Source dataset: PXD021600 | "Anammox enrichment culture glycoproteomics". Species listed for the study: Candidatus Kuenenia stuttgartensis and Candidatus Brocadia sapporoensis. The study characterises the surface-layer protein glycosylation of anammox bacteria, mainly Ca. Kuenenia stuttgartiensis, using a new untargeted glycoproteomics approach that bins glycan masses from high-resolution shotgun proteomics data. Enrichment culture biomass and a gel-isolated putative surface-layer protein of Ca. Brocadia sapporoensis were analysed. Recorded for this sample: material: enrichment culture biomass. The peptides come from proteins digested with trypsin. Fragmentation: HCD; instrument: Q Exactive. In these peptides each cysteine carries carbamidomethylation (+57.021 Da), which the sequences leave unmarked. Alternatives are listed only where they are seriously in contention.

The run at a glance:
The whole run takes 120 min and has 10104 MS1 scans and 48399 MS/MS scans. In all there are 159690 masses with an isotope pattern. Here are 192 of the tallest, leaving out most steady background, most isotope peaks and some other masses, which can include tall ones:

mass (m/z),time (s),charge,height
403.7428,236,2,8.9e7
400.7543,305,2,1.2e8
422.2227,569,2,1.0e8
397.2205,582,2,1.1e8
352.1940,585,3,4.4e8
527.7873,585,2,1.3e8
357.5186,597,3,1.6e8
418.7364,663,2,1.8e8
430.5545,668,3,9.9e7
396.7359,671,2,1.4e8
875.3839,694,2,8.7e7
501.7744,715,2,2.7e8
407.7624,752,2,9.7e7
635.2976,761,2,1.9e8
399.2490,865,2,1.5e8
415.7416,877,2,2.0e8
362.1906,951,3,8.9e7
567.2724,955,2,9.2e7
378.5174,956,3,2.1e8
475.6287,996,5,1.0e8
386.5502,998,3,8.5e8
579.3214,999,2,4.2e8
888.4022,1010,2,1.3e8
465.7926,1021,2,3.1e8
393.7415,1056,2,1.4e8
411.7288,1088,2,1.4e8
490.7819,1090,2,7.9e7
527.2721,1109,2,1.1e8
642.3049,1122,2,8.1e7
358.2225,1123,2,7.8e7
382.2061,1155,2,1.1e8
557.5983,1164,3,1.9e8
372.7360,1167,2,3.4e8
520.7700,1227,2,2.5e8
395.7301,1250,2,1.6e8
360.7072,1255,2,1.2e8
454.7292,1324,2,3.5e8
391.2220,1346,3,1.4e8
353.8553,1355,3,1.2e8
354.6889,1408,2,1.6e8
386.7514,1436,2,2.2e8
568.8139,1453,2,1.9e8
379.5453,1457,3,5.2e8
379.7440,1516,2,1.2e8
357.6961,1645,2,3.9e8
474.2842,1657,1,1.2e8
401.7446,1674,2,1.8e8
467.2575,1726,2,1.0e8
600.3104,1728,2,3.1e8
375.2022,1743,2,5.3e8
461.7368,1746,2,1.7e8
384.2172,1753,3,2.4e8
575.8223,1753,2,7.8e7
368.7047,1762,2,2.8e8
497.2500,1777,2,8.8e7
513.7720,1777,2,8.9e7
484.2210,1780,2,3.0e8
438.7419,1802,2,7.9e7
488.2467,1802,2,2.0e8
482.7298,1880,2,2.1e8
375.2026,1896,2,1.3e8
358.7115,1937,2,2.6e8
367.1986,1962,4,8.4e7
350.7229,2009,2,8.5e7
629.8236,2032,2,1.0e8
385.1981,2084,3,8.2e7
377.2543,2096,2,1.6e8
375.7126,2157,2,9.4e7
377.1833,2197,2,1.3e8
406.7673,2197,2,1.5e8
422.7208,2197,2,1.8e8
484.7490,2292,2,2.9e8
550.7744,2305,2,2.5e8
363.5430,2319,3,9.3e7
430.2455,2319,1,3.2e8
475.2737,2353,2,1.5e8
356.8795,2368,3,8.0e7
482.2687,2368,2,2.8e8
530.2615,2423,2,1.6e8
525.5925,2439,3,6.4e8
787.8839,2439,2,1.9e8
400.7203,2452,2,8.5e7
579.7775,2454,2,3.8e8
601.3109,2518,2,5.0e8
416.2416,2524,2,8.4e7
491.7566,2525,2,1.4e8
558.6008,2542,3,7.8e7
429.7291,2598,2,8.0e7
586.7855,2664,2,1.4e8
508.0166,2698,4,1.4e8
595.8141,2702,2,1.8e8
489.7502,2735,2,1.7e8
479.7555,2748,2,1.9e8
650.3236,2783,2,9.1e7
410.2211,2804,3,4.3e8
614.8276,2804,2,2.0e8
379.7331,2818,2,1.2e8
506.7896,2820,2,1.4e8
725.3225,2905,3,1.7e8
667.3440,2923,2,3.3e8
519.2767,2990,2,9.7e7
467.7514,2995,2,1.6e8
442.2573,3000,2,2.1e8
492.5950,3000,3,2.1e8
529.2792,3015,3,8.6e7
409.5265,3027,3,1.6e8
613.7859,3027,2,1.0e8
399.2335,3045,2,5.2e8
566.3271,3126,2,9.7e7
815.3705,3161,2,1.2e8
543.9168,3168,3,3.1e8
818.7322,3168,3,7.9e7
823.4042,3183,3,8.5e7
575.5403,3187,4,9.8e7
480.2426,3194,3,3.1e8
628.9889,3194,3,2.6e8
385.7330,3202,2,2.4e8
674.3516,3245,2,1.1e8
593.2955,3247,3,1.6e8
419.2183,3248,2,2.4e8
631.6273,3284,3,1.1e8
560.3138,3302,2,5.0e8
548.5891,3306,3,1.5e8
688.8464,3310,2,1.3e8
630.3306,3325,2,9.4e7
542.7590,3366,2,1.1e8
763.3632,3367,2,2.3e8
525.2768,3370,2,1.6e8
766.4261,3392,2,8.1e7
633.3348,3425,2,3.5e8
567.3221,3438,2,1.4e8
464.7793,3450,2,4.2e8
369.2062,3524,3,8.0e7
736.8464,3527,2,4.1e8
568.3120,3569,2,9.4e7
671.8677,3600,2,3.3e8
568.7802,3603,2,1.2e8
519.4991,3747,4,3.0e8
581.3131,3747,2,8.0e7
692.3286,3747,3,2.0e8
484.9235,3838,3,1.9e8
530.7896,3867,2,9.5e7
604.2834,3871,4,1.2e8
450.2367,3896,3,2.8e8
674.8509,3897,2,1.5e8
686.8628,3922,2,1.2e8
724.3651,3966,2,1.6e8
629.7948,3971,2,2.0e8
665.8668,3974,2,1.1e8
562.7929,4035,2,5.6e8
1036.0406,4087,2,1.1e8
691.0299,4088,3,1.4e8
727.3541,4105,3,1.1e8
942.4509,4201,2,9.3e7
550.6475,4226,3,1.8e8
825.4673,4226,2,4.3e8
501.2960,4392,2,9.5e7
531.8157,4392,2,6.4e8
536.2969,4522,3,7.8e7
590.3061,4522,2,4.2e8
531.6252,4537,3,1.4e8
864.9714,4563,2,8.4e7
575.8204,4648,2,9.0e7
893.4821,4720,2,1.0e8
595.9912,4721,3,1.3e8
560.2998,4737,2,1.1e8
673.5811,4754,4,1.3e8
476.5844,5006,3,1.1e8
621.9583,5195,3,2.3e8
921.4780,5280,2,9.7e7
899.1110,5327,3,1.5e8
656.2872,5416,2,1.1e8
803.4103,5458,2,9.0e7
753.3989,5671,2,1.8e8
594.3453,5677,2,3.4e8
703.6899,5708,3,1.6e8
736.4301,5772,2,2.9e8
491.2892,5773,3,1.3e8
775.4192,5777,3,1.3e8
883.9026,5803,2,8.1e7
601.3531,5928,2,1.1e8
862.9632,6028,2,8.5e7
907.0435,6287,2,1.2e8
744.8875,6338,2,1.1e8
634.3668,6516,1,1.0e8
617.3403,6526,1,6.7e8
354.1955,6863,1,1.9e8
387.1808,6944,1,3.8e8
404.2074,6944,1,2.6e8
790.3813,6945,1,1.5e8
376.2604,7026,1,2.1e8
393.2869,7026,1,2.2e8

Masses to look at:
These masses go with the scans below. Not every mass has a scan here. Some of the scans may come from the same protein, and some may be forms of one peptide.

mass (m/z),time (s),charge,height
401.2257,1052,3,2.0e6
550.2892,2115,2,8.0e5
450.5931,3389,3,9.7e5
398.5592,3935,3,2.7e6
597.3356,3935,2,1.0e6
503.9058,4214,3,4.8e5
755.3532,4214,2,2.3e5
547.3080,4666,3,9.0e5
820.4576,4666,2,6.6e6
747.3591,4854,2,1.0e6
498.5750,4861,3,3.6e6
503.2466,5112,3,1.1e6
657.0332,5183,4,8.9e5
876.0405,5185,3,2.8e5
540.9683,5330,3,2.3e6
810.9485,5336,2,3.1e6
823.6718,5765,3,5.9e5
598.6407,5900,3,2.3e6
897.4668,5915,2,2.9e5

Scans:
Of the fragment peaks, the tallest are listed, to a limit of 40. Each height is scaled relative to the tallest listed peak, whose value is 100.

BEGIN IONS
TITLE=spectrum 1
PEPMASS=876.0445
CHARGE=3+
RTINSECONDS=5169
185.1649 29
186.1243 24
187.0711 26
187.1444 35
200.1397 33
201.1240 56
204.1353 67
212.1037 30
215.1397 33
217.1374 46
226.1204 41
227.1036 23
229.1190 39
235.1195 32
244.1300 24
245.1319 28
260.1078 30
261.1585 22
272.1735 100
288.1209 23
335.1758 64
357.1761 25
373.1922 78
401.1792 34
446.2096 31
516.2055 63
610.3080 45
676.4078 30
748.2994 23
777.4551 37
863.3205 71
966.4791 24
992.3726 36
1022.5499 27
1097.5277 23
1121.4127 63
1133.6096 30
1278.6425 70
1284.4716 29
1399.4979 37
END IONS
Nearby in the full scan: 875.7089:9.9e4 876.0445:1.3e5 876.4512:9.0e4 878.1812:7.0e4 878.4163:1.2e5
Peptide: REDDMTDEEYDKMDQIFQMGK via the M+2 peak (almost certain)
Source protein: Hypothetical (Tetraheme) protein (KSMBR1_1463, Q1PZE9, Kuenenia stuttgartiensis)
Annotated peaks: 186.1243 [y2-18] | 204.1353 [y2] | 335.1758 [y3] | 357.1761 [DQI internal] | 373.1922 [a3] | 401.1792 [b3] | 446.2096 [y4-17] | 516.2055 [b4] | 610.3080 [y5] | 748.2994 [b6] | 863.3205 [b7] | 966.4791 [y8] | 992.3726 [b8] | 1097.5277 [y9] | 1121.4127 [b9] | 1284.4716 [b10] | 1399.4979 [b11]

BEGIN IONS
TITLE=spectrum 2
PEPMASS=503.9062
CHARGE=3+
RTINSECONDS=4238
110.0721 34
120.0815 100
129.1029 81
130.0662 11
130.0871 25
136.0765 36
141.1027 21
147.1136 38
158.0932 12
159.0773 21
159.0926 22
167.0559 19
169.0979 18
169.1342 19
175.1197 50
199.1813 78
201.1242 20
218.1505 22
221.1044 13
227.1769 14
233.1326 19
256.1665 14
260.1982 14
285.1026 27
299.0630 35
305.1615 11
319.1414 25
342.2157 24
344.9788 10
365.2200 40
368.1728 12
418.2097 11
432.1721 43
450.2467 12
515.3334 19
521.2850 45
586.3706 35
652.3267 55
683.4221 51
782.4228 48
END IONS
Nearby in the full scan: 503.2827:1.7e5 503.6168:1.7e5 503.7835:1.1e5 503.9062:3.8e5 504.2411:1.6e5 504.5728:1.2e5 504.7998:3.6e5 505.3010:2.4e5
Peptide: M[Oxidation]HFPDTLMAQFR (almost certain)
Source protein: Hypothetical (Tetraheme) protein (KSMBR1_1463, Q1PZE9, Kuenenia stuttgartiensis)
Annotated peaks: 110.0721 [H immonium] | 120.0815 [F immonium] | 158.0932 [y1-17] | 175.1197 [y1] | 221.1044 [b2-64] | 285.1026 [b2] | 305.1615 [y2-17] | 368.1728 [b3-64] | 432.1721 [b3] | 450.2467 [y3] | 521.2850 [y4] | 652.3267 [y5]

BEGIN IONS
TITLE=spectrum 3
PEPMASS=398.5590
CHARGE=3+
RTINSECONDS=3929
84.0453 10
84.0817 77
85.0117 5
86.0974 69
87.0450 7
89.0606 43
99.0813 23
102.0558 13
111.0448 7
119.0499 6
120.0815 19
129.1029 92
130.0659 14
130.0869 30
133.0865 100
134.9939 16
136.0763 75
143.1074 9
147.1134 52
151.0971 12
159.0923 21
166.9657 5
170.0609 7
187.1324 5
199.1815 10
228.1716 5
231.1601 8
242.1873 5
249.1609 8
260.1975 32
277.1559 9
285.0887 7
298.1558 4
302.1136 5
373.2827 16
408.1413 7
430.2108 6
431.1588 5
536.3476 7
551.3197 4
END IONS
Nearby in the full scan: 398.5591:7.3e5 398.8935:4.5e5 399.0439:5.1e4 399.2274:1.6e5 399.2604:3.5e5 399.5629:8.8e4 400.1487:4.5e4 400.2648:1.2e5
Peptide: VKWDEYLLK (almost certain)
Source protein: Hypothetical (Tetraheme) protein (KSMBR1_1463, Q1PZE9, Kuenenia stuttgartiensis)
Annotated peaks: 84.0453 [E-18 immonium] | 84.0817 [K-17 immonium] | 86.0974 [L/I immonium] | 102.0558 [E immonium] | 129.1029 [y1-18] | 130.0869 [y1-17] | 136.0763 [Y immonium] | 147.1134 [y1] | 159.0923 [W immonium] | 228.1716 [b2] | 242.1873 [y2-18] | 260.1975 [y2] | 373.2827 [y3] | 408.1413 [DEY internal] | 430.2108 [KWD internal] | 431.1588 [WDE internal] | 536.3476 [y4]

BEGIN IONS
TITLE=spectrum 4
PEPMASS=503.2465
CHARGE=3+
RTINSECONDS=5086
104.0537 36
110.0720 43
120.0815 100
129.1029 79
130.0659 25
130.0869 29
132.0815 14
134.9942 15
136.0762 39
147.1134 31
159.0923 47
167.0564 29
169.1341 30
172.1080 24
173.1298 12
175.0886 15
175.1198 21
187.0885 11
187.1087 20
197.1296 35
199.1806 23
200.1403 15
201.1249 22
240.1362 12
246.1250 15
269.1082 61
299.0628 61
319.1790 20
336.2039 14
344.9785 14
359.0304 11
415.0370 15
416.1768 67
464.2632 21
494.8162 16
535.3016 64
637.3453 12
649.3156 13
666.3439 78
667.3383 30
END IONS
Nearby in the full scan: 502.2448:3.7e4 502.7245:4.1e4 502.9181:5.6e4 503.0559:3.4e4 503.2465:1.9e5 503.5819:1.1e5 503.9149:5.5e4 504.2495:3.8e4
Peptide: MHFPDTLMAQFR[Methyl] (more likely than not)
Source protein: Hypothetical (Tetraheme) protein (KSMBR1_1463, Q1PZE9, Kuenenia stuttgartiensis), if the peptide is right
Annotated peaks: 104.0537 [M immonium] | 110.0720 [H immonium] | 120.0815 [F immonium] | 172.1080 [y1-17] | 269.1082 [b2] | 319.1790 [y2-17] | 336.2039 [y2] | 416.1768 [b3] | 464.2632 [y3] | 535.3016 [y4] | 649.3156 [y5-17] | 666.3439 [y5]

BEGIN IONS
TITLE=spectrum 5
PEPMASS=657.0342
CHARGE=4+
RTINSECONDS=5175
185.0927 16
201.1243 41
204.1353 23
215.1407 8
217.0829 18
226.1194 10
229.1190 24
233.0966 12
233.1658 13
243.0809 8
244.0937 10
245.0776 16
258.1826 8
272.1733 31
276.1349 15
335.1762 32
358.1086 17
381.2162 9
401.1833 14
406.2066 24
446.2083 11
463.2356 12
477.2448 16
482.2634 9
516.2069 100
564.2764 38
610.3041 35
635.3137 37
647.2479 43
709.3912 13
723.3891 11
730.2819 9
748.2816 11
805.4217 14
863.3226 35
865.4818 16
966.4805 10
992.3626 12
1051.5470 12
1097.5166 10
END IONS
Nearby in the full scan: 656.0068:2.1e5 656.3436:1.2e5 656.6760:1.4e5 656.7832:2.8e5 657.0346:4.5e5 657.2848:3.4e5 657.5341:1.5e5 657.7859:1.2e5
Peptide: REDDMTDEEYDKMDQIFQMGK via the M+1 peak (almost certain)
Source protein: Hypothetical (Tetraheme) protein (KSMBR1_1463, Q1PZE9, Kuenenia stuttgartiensis)
Annotated peaks: 204.1353 [y2] | 217.0829 [TD internal] | 233.0966 [MT internal] | 244.0937 [DQ internal] | 245.0776 [ED internal] | 276.1349 [FQ internal] | 335.1762 [y3] | 401.1833 [b3] | 446.2083 [y4-17] | 463.2356 [y4] | 516.2069 [b4] | 610.3041 [y5] | 647.2479 [b5] | 723.3891 [y6] | 730.2819 [b6-18] | 863.3226 [b7] | 966.4805 [y8] | 992.3626 [b8] | 1097.5166 [y9]

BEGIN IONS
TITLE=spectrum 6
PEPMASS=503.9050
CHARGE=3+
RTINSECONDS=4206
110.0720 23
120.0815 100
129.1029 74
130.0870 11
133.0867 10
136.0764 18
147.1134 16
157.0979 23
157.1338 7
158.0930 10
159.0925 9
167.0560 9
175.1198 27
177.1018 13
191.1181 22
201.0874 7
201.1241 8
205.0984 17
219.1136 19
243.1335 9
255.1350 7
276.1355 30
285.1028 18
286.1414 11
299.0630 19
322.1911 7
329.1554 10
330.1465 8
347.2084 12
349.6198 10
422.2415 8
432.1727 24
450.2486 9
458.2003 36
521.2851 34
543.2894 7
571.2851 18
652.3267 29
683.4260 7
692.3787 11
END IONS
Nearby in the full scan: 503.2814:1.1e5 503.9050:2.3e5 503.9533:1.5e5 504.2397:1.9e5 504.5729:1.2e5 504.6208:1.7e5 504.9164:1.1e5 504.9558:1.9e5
Same precursor as scan 2. The peaks in common include scan 2's b2, b3, y1, y3, y4 and y5.
Peptide: M[Oxidation]HFPDTLMAQFR (almost certain)
Source protein: Hypothetical (Tetraheme) protein (KSMBR1_1463, Q1PZE9, Kuenenia stuttgartiensis)
Annotated peaks: 110.0720 [H immonium] | 120.0815 [F immonium] | 158.0930 [y1-17] | 175.1198 [y1] | 285.1028 [b2] | 322.1911 [y2] | 432.1727 [b3] | 450.2486 [y3] | 521.2851 [y4] | 652.3267 [y5]

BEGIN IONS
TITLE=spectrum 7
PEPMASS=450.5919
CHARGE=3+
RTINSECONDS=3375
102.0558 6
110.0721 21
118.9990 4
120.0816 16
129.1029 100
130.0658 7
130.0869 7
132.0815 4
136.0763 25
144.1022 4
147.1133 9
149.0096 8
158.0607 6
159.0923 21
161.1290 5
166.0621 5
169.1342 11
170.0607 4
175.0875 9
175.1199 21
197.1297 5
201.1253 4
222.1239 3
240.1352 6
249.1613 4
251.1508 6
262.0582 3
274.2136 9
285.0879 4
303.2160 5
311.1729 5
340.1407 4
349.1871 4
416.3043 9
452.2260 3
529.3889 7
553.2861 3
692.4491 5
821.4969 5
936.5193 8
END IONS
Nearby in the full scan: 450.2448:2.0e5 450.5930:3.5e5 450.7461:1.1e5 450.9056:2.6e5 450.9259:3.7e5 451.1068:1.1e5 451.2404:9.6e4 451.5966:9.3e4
Relative to scan 3, this peptide measures about 156.10 Da heavier. Moved by the same mass: scan 3's y1 to 303.2160 (y2 here), y2 to 416.3043 (y3 here), y3 to 529.3889 (y4 here), y4 to 692.4491 (y5 here).
Peptide: VKWDEYLLKR (almost certain)
Source protein: Hypothetical (Tetraheme) protein (KSMBR1_1463, Q1PZE9, Kuenenia stuttgartiensis)
Annotated peaks: 102.0558 [E immonium] | 136.0763 [Y immonium] | 159.0923 [W immonium] | 175.1199 [y1] | 303.2160 [y2] | 416.3043 [y3] | 529.3889 [y4] | 553.2861 [y8-17(2+)] | 692.4491 [y5] | 821.4969 [y6] | 936.5193 [y7]

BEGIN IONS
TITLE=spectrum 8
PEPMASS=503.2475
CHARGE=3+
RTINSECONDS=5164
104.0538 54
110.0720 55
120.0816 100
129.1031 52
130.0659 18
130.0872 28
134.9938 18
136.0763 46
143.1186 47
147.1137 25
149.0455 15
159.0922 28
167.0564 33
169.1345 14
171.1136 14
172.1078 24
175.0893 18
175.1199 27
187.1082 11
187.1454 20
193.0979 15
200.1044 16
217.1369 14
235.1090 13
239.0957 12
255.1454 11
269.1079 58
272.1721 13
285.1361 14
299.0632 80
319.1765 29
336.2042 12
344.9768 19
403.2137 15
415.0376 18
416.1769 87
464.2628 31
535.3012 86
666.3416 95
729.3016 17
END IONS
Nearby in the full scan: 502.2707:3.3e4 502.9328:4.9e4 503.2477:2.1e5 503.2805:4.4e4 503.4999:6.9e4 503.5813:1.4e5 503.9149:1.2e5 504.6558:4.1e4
Peptide: MHFPDTLMAQFR[Methyl] (more likely than not)
Source protein: Hypothetical (Tetraheme) protein (KSMBR1_1463, Q1PZE9, Kuenenia stuttgartiensis), if the peptide is right
Annotated peaks: 104.0538 [M immonium] | 110.0720 [H immonium] | 120.0816 [F immonium] | 172.1078 [y1-17] | 200.1044 [AQ internal] | 269.1079 [b2] | 285.1361 [HF internal] | 319.1765 [y2-17] | 336.2042 [y2] | 416.1769 [b3] | 464.2628 [y3] | 535.3012 [y4] | 666.3416 [y5] | 729.3016 [b6]

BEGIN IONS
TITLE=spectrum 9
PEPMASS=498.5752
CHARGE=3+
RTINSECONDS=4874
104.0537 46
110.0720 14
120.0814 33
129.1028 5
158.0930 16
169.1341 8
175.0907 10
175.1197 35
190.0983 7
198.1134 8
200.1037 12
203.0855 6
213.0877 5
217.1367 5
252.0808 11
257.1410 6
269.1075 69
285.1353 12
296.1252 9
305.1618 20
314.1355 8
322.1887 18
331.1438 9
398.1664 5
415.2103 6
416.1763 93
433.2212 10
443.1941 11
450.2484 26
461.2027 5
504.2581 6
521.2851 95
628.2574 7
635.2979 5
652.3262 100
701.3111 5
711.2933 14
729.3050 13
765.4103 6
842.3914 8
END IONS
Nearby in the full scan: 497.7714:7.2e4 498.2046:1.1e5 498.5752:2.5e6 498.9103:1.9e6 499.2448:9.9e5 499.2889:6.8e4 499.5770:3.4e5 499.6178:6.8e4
Relative to scan 6, the neutral mass is about 15.99 Da lighter. Shared peaks include scan 6's y1, y2, y3, y4 and y5. Shifted by that mass: that scan's b2 to 269.1075, b3 to 416.1763.
Peptide: MHFPDTLMAQFR (almost certain)
Source protein: Hypothetical (Tetraheme) protein (KSMBR1_1463, Q1PZE9, Kuenenia stuttgartiensis)
Annotated peaks: 104.0537 [M immonium] | 110.0720 [H immonium] | 120.0814 [F immonium] | 158.0930 [y1-17] | 175.0907 [MA-28 internal] | 175.1197 [y1] | 200.1037 [AQ internal] | 203.0855 [MA internal] | 213.0877 [PD internal] | 257.1410 [HF-28 internal] | 269.1075 [b2] | 285.1353 [HF internal] | 296.1252 [PDT-18 internal] | 305.1618 [y2-17] | 314.1355 [PDT internal] | 322.1887 [y2] | 331.1438 [MAQ internal] | 398.1664 [b3-18] | 416.1763 [b3] | 433.2212 [y3-17] | 450.2484 [y3] | 461.2027 [FPDT internal] | 504.2581 [y4-17] | 521.2851 [y4] | 628.2574 [b5] | 635.2979 [y5-17] | 652.3262 [y5] | 701.3111 [a6] | 711.2933 [b6-18] | 729.3050 [b6] | 765.4103 [y6] | 842.3914 [b7]

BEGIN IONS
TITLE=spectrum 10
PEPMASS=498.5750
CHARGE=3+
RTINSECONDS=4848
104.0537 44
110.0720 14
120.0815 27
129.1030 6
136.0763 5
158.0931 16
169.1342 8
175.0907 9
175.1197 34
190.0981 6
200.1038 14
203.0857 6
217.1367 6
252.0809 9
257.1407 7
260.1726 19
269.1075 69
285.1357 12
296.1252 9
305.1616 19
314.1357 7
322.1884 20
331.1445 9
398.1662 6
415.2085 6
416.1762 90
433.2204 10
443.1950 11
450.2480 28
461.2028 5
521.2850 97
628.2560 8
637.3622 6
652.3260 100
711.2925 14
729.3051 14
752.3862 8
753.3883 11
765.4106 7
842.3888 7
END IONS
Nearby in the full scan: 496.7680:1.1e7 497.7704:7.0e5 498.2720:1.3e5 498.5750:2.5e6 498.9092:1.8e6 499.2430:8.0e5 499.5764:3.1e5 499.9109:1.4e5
Same precursor as scan 9 and at about the same time. The peaks in common include that scan's b6, b7, y1, y2, y3, y4, y5 and y6.
Peptide: MHFPDTLMAQFR (almost certain)
Source protein: Hypothetical (Tetraheme) protein (KSMBR1_1463, Q1PZE9, Kuenenia stuttgartiensis)
Annotated peaks: 104.0537 [M immonium] | 110.0720 [H immonium] | 120.0815 [F immonium] | 158.0931 [y1-17] | 175.0907 [MA-28 internal] | 175.1197 [y1] | 200.1038 [AQ internal] | 203.0857 [MA internal] | 257.1407 [HF-28 internal] | 269.1075 [b2] | 285.1357 [HF internal] | 296.1252 [PDT-18 internal] | 305.1616 [y2-17] | 314.1357 [PDT internal] | 322.1884 [y2] | 331.1445 [MAQ internal] | 398.1662 [b3-18] | 416.1762 [b3] | 433.2204 [y3-17] | 450.2480 [y3] | 461.2028 [FPDT internal] | 521.2850 [y4] | 628.2560 [b5] | 652.3260 [y5] | 711.2925 [b6-18] | 729.3051 [b6] | 765.4106 [y6] | 842.3888 [b7]

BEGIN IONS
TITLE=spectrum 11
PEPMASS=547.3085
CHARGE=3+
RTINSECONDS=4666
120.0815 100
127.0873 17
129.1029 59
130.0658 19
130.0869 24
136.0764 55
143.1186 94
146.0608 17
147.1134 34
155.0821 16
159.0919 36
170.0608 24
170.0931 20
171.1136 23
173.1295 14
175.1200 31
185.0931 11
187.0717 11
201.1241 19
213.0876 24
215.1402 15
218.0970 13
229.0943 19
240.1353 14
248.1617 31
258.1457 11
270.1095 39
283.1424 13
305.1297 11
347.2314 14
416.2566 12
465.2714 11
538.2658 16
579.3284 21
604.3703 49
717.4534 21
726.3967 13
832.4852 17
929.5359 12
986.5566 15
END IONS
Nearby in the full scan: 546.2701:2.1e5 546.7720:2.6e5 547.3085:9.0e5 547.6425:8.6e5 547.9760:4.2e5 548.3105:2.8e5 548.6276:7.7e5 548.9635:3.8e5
Peptide: GLGGNVGVGPDLGSIVTK (almost certain)
Source protein: Hypothetical (Tetraheme) protein (KSMBR1_1463, Q1PZE9, Kuenenia stuttgartiensis)
Annotated peaks: 129.1029 [y1-18] | 130.0869 [y1-17] | 143.1186 [a2] | 147.1134 [y1] | 171.1136 [b2] | 229.0943 [GGN internal] | 240.1353 [LGS-18 internal] | 248.1617 [y2] | 258.1457 [LGS internal] | 270.1095 [GPD internal] | 347.2314 [y3] | 465.2714 [y9(2+)] | 538.2658 [b7-17] | 604.3703 [y6] | 717.4534 [y7] | 726.3967 [y16-18(2+)] | 832.4852 [y8] | 929.5359 [y9] | 986.5566 [y10]

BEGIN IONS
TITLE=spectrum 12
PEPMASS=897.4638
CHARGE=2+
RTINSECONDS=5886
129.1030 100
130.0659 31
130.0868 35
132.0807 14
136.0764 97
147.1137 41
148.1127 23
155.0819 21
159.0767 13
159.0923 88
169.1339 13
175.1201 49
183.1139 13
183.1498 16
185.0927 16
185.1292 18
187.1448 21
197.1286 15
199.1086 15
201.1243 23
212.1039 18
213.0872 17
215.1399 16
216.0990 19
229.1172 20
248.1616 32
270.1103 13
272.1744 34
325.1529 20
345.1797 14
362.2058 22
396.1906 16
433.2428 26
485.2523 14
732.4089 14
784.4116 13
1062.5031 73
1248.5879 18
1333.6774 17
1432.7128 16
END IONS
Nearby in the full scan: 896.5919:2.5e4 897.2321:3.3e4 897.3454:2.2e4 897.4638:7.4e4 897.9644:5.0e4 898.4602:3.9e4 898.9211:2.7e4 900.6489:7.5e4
Peptide: VNRDWLYDWLANTK (highly likely)
Source protein: Hypothetical (Tetraheme) protein (KSMBR1_1463, Q1PZE9, Kuenenia stuttgartiensis)
Annotated peaks: 129.1030 [y1-18] | 130.0868 [y1-17] | 136.0764 [Y immonium] | 147.1137 [y1] | 159.0923 [W immonium] | 185.1292 [LA internal] | 216.0990 [NT internal] | 248.1616 [y2] | 345.1797 [y3-17] | 362.2058 [y3] | 433.2428 [y4] | 485.2523 [b4] | 732.4089 [y6] | 784.4116 [b6] | 1062.5031 [b8] | 1248.5879 [b9] | 1432.7128 [b11]

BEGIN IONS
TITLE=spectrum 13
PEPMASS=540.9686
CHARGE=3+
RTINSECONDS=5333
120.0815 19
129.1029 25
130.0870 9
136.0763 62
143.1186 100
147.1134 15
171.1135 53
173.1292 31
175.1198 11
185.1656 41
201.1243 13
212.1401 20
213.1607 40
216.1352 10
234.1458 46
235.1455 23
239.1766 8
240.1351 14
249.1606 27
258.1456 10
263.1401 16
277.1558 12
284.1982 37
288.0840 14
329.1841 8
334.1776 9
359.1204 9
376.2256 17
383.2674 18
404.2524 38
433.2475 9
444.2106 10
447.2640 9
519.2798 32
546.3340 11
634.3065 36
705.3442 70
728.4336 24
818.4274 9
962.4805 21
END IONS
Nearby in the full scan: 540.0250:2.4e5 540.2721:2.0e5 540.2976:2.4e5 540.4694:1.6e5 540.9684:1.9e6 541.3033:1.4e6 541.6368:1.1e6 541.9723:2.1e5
Peptide: AVIVYLGSIADDGLSK (almost certain)
Source protein: Hypothetical (Tetraheme) protein (KSMBR1_1463, Q1PZE9, Kuenenia stuttgartiensis)
Annotated peaks: 129.1029 [y1-18] | 130.0870 [y1-17] | 136.0763 [Y immonium] | 143.1186 [a2] | 147.1134 [y1] | 171.1135 [b2] | 173.1292 [SI-28 internal] | 185.1656 [VI-28 internal] | 201.1243 [SI internal] | 213.1607 [VI internal] | 216.1352 [y2-18] | 234.1458 [y2] | 235.1455 [VY-28 internal] | 240.1351 [LGS-18 internal] | 249.1606 [YL-28 internal] | 258.1456 [LGS internal] | 263.1401 [VY internal] | 277.1558 [YL internal] | 284.1982 [b3] | 288.0840 [DDG internal] | 329.1841 [GSIA internal] | 334.1776 [YLG internal] | 359.1204 [ADDG internal] | 376.2256 [IVY internal] | 383.2674 [b4] | 404.2524 [y4] | 433.2475 [VYLG internal] | 519.2798 [y5] | 546.3340 [b5] | 634.3065 [y6] | 705.3442 [y7] | 818.4274 [y8] | 962.4805 [y10]

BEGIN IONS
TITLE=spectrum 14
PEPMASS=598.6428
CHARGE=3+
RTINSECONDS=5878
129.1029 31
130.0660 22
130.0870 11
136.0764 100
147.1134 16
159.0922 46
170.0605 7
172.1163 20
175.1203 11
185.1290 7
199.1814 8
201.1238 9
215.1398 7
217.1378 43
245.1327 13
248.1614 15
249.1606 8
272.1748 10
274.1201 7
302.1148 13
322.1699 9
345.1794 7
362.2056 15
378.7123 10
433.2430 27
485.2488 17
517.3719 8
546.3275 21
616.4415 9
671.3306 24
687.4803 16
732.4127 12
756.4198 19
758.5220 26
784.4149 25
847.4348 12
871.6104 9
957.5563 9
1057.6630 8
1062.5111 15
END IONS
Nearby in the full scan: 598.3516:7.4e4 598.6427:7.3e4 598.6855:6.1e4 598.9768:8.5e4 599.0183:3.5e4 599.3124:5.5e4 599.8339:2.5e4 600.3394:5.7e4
Same neutral mass as scan 12, in a different charge state and at about the same time. Shared peaks include scan 12's b4, b6, b8, y1, y2, y3, y4 and y6.
Peptide: VNRDWLYDWLANTK (almost certain)
Source protein: Hypothetical (Tetraheme) protein (KSMBR1_1463, Q1PZE9, Kuenenia stuttgartiensis)
Annotated peaks: 129.1029 [y1-18] | 130.0870 [y1-17] | 136.0764 [Y immonium] | 147.1134 [y1] | 159.0922 [W immonium] | 185.1290 [LA internal] | 248.1614 [y2] | 274.1201 [DW-28 internal] | 302.1148 [DW internal] | 345.1794 [y3-17] | 362.2056 [y3] | 433.2430 [y4] | 485.2488 [b4] | 546.3275 [y5] | 671.3306 [b5] | 732.4127 [y6] | 756.4198 [a6] | 784.4149 [b6] | 847.4348 [y7] | 1062.5111 [b8]

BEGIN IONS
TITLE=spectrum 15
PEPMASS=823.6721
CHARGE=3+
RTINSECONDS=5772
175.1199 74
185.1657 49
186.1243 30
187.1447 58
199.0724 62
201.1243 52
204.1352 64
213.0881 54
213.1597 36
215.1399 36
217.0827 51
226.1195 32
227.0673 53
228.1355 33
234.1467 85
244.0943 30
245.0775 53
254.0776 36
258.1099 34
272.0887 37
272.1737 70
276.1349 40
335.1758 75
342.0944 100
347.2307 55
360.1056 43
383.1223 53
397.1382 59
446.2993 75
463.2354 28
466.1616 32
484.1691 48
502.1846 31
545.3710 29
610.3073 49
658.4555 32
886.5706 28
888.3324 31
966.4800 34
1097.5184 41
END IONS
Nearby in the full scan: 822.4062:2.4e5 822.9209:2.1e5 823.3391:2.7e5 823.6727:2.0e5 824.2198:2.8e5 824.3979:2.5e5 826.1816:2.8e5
Peptide: EDDMTDEEYDKMDQIFQMGK via the M+1 peak (highly likely)
Source protein: Hypothetical (Tetraheme) protein (KSMBR1_1463, Q1PZE9, Kuenenia stuttgartiensis)
Annotated peaks: 186.1243 [y2-18] | 204.1352 [y2] | 217.0827 [a2] | 227.0673 [b2-18] | 245.0775 [b2] | 335.1758 [y3] | 342.0944 [b3-18] | 360.1056 [b3] | 463.2354 [y4] | 610.3073 [y5] | 966.4800 [y8] | 1097.5184 [y9]

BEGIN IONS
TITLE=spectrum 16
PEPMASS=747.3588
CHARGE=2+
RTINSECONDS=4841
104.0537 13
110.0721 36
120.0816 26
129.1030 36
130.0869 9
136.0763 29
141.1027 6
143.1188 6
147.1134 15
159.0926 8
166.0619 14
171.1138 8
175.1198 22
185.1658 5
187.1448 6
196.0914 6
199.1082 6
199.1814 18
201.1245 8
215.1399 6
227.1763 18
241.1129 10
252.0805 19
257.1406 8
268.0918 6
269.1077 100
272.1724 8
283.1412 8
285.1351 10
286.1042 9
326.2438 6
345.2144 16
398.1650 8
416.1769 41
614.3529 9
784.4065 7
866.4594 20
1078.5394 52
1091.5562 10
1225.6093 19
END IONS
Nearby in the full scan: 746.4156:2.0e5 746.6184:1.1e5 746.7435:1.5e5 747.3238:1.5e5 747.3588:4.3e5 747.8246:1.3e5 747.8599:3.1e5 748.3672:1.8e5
The same neutral mass as scan 10, in a different charge state and at about the same time. Recurring here: that scan's b2, b3 and y1.
Peptide: MHFPDTLMAQFR (highly likely)
Source protein: Hypothetical (Tetraheme) protein (KSMBR1_1463, Q1PZE9, Kuenenia stuttgartiensis)
Annotated peaks: 104.0537 [M immonium] | 110.0721 [H immonium] | 120.0816 [F immonium] | 175.1198 [y1] | 187.1448 [TL-28 internal] | 215.1399 [TL internal] | 241.1129 [a2] | 257.1406 [HF-28 internal] | 269.1077 [b2] | 285.1351 [HF internal] | 398.1650 [b3-18] | 416.1769 [b3] | 866.4594 [y7] | 1078.5394 [y9] | 1225.6093 [y10]

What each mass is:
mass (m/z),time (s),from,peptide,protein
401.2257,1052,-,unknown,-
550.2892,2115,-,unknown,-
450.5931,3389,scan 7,VKWDEYLLKR,Hypothetical (Tetraheme) protein (Q1PZE9)
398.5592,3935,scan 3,VKWDEYLLK,Hypothetical (Tetraheme) protein (Q1PZE9)
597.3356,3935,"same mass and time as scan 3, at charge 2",VKWDEYLLK,Hypothetical (Tetraheme) protein (Q1PZE9)
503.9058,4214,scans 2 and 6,M[Oxidation]HFPDTLMAQFR,Hypothetical (Tetraheme) protein (Q1PZE9)
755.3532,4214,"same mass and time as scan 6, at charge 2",M[Oxidation]HFPDTLMAQFR,Hypothetical (Tetraheme) protein (Q1PZE9)
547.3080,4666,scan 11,GLGGNVGVGPDLGSIVTK,Hypothetical (Tetraheme) protein (Q1PZE9)
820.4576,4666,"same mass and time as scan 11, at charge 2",GLGGNVGVGPDLGSIVTK,Hypothetical (Tetraheme) protein (Q1PZE9)
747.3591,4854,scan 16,MHFPDTLMAQFR,Hypothetical (Tetraheme) protein (Q1PZE9)
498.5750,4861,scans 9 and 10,MHFPDTLMAQFR,Hypothetical (Tetraheme) protein (Q1PZE9)
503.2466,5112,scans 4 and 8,MHFPDTLMAQFR[Methyl] (uncertain),"Hypothetical (Tetraheme) protein (Q1PZE9), if the peptide is right"
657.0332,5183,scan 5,REDDMTDEEYDKMDQIFQMGK via the M+1 peak,Hypothetical (Tetraheme) protein (Q1PZE9)
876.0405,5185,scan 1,REDDMTDEEYDKMDQIFQMGK via the M+2 peak,Hypothetical (Tetraheme) protein (Q1PZE9)
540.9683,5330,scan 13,AVIVYLGSIADDGLSK,Hypothetical (Tetraheme) protein (Q1PZE9)
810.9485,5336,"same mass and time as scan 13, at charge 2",AVIVYLGSIADDGLSK,Hypothetical (Tetraheme) protein (Q1PZE9)
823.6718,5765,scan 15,EDDMTDEEYDKMDQIFQMGK via the M+1 peak,Hypothetical (Tetraheme) protein (Q1PZE9)
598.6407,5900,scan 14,VNRDWLYDWLANTK,Hypothetical (Tetraheme) protein (Q1PZE9)
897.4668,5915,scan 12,VNRDWLYDWLANTK,Hypothetical (Tetraheme) protein (Q1PZE9)

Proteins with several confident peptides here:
- Scans 1, 2, 3, 5, 6, 7, 9, 10, 11, 12, 13, 14, 15 and 16: 8 peptides of Hypothetical (Tetraheme) protein (KSMBR1_1463, Q1PZE9, Kuenenia stuttgartiensis). These scans cover residues 115-160 and 176-219 of its 500 residues. Scans 4 and 8 may belong here too.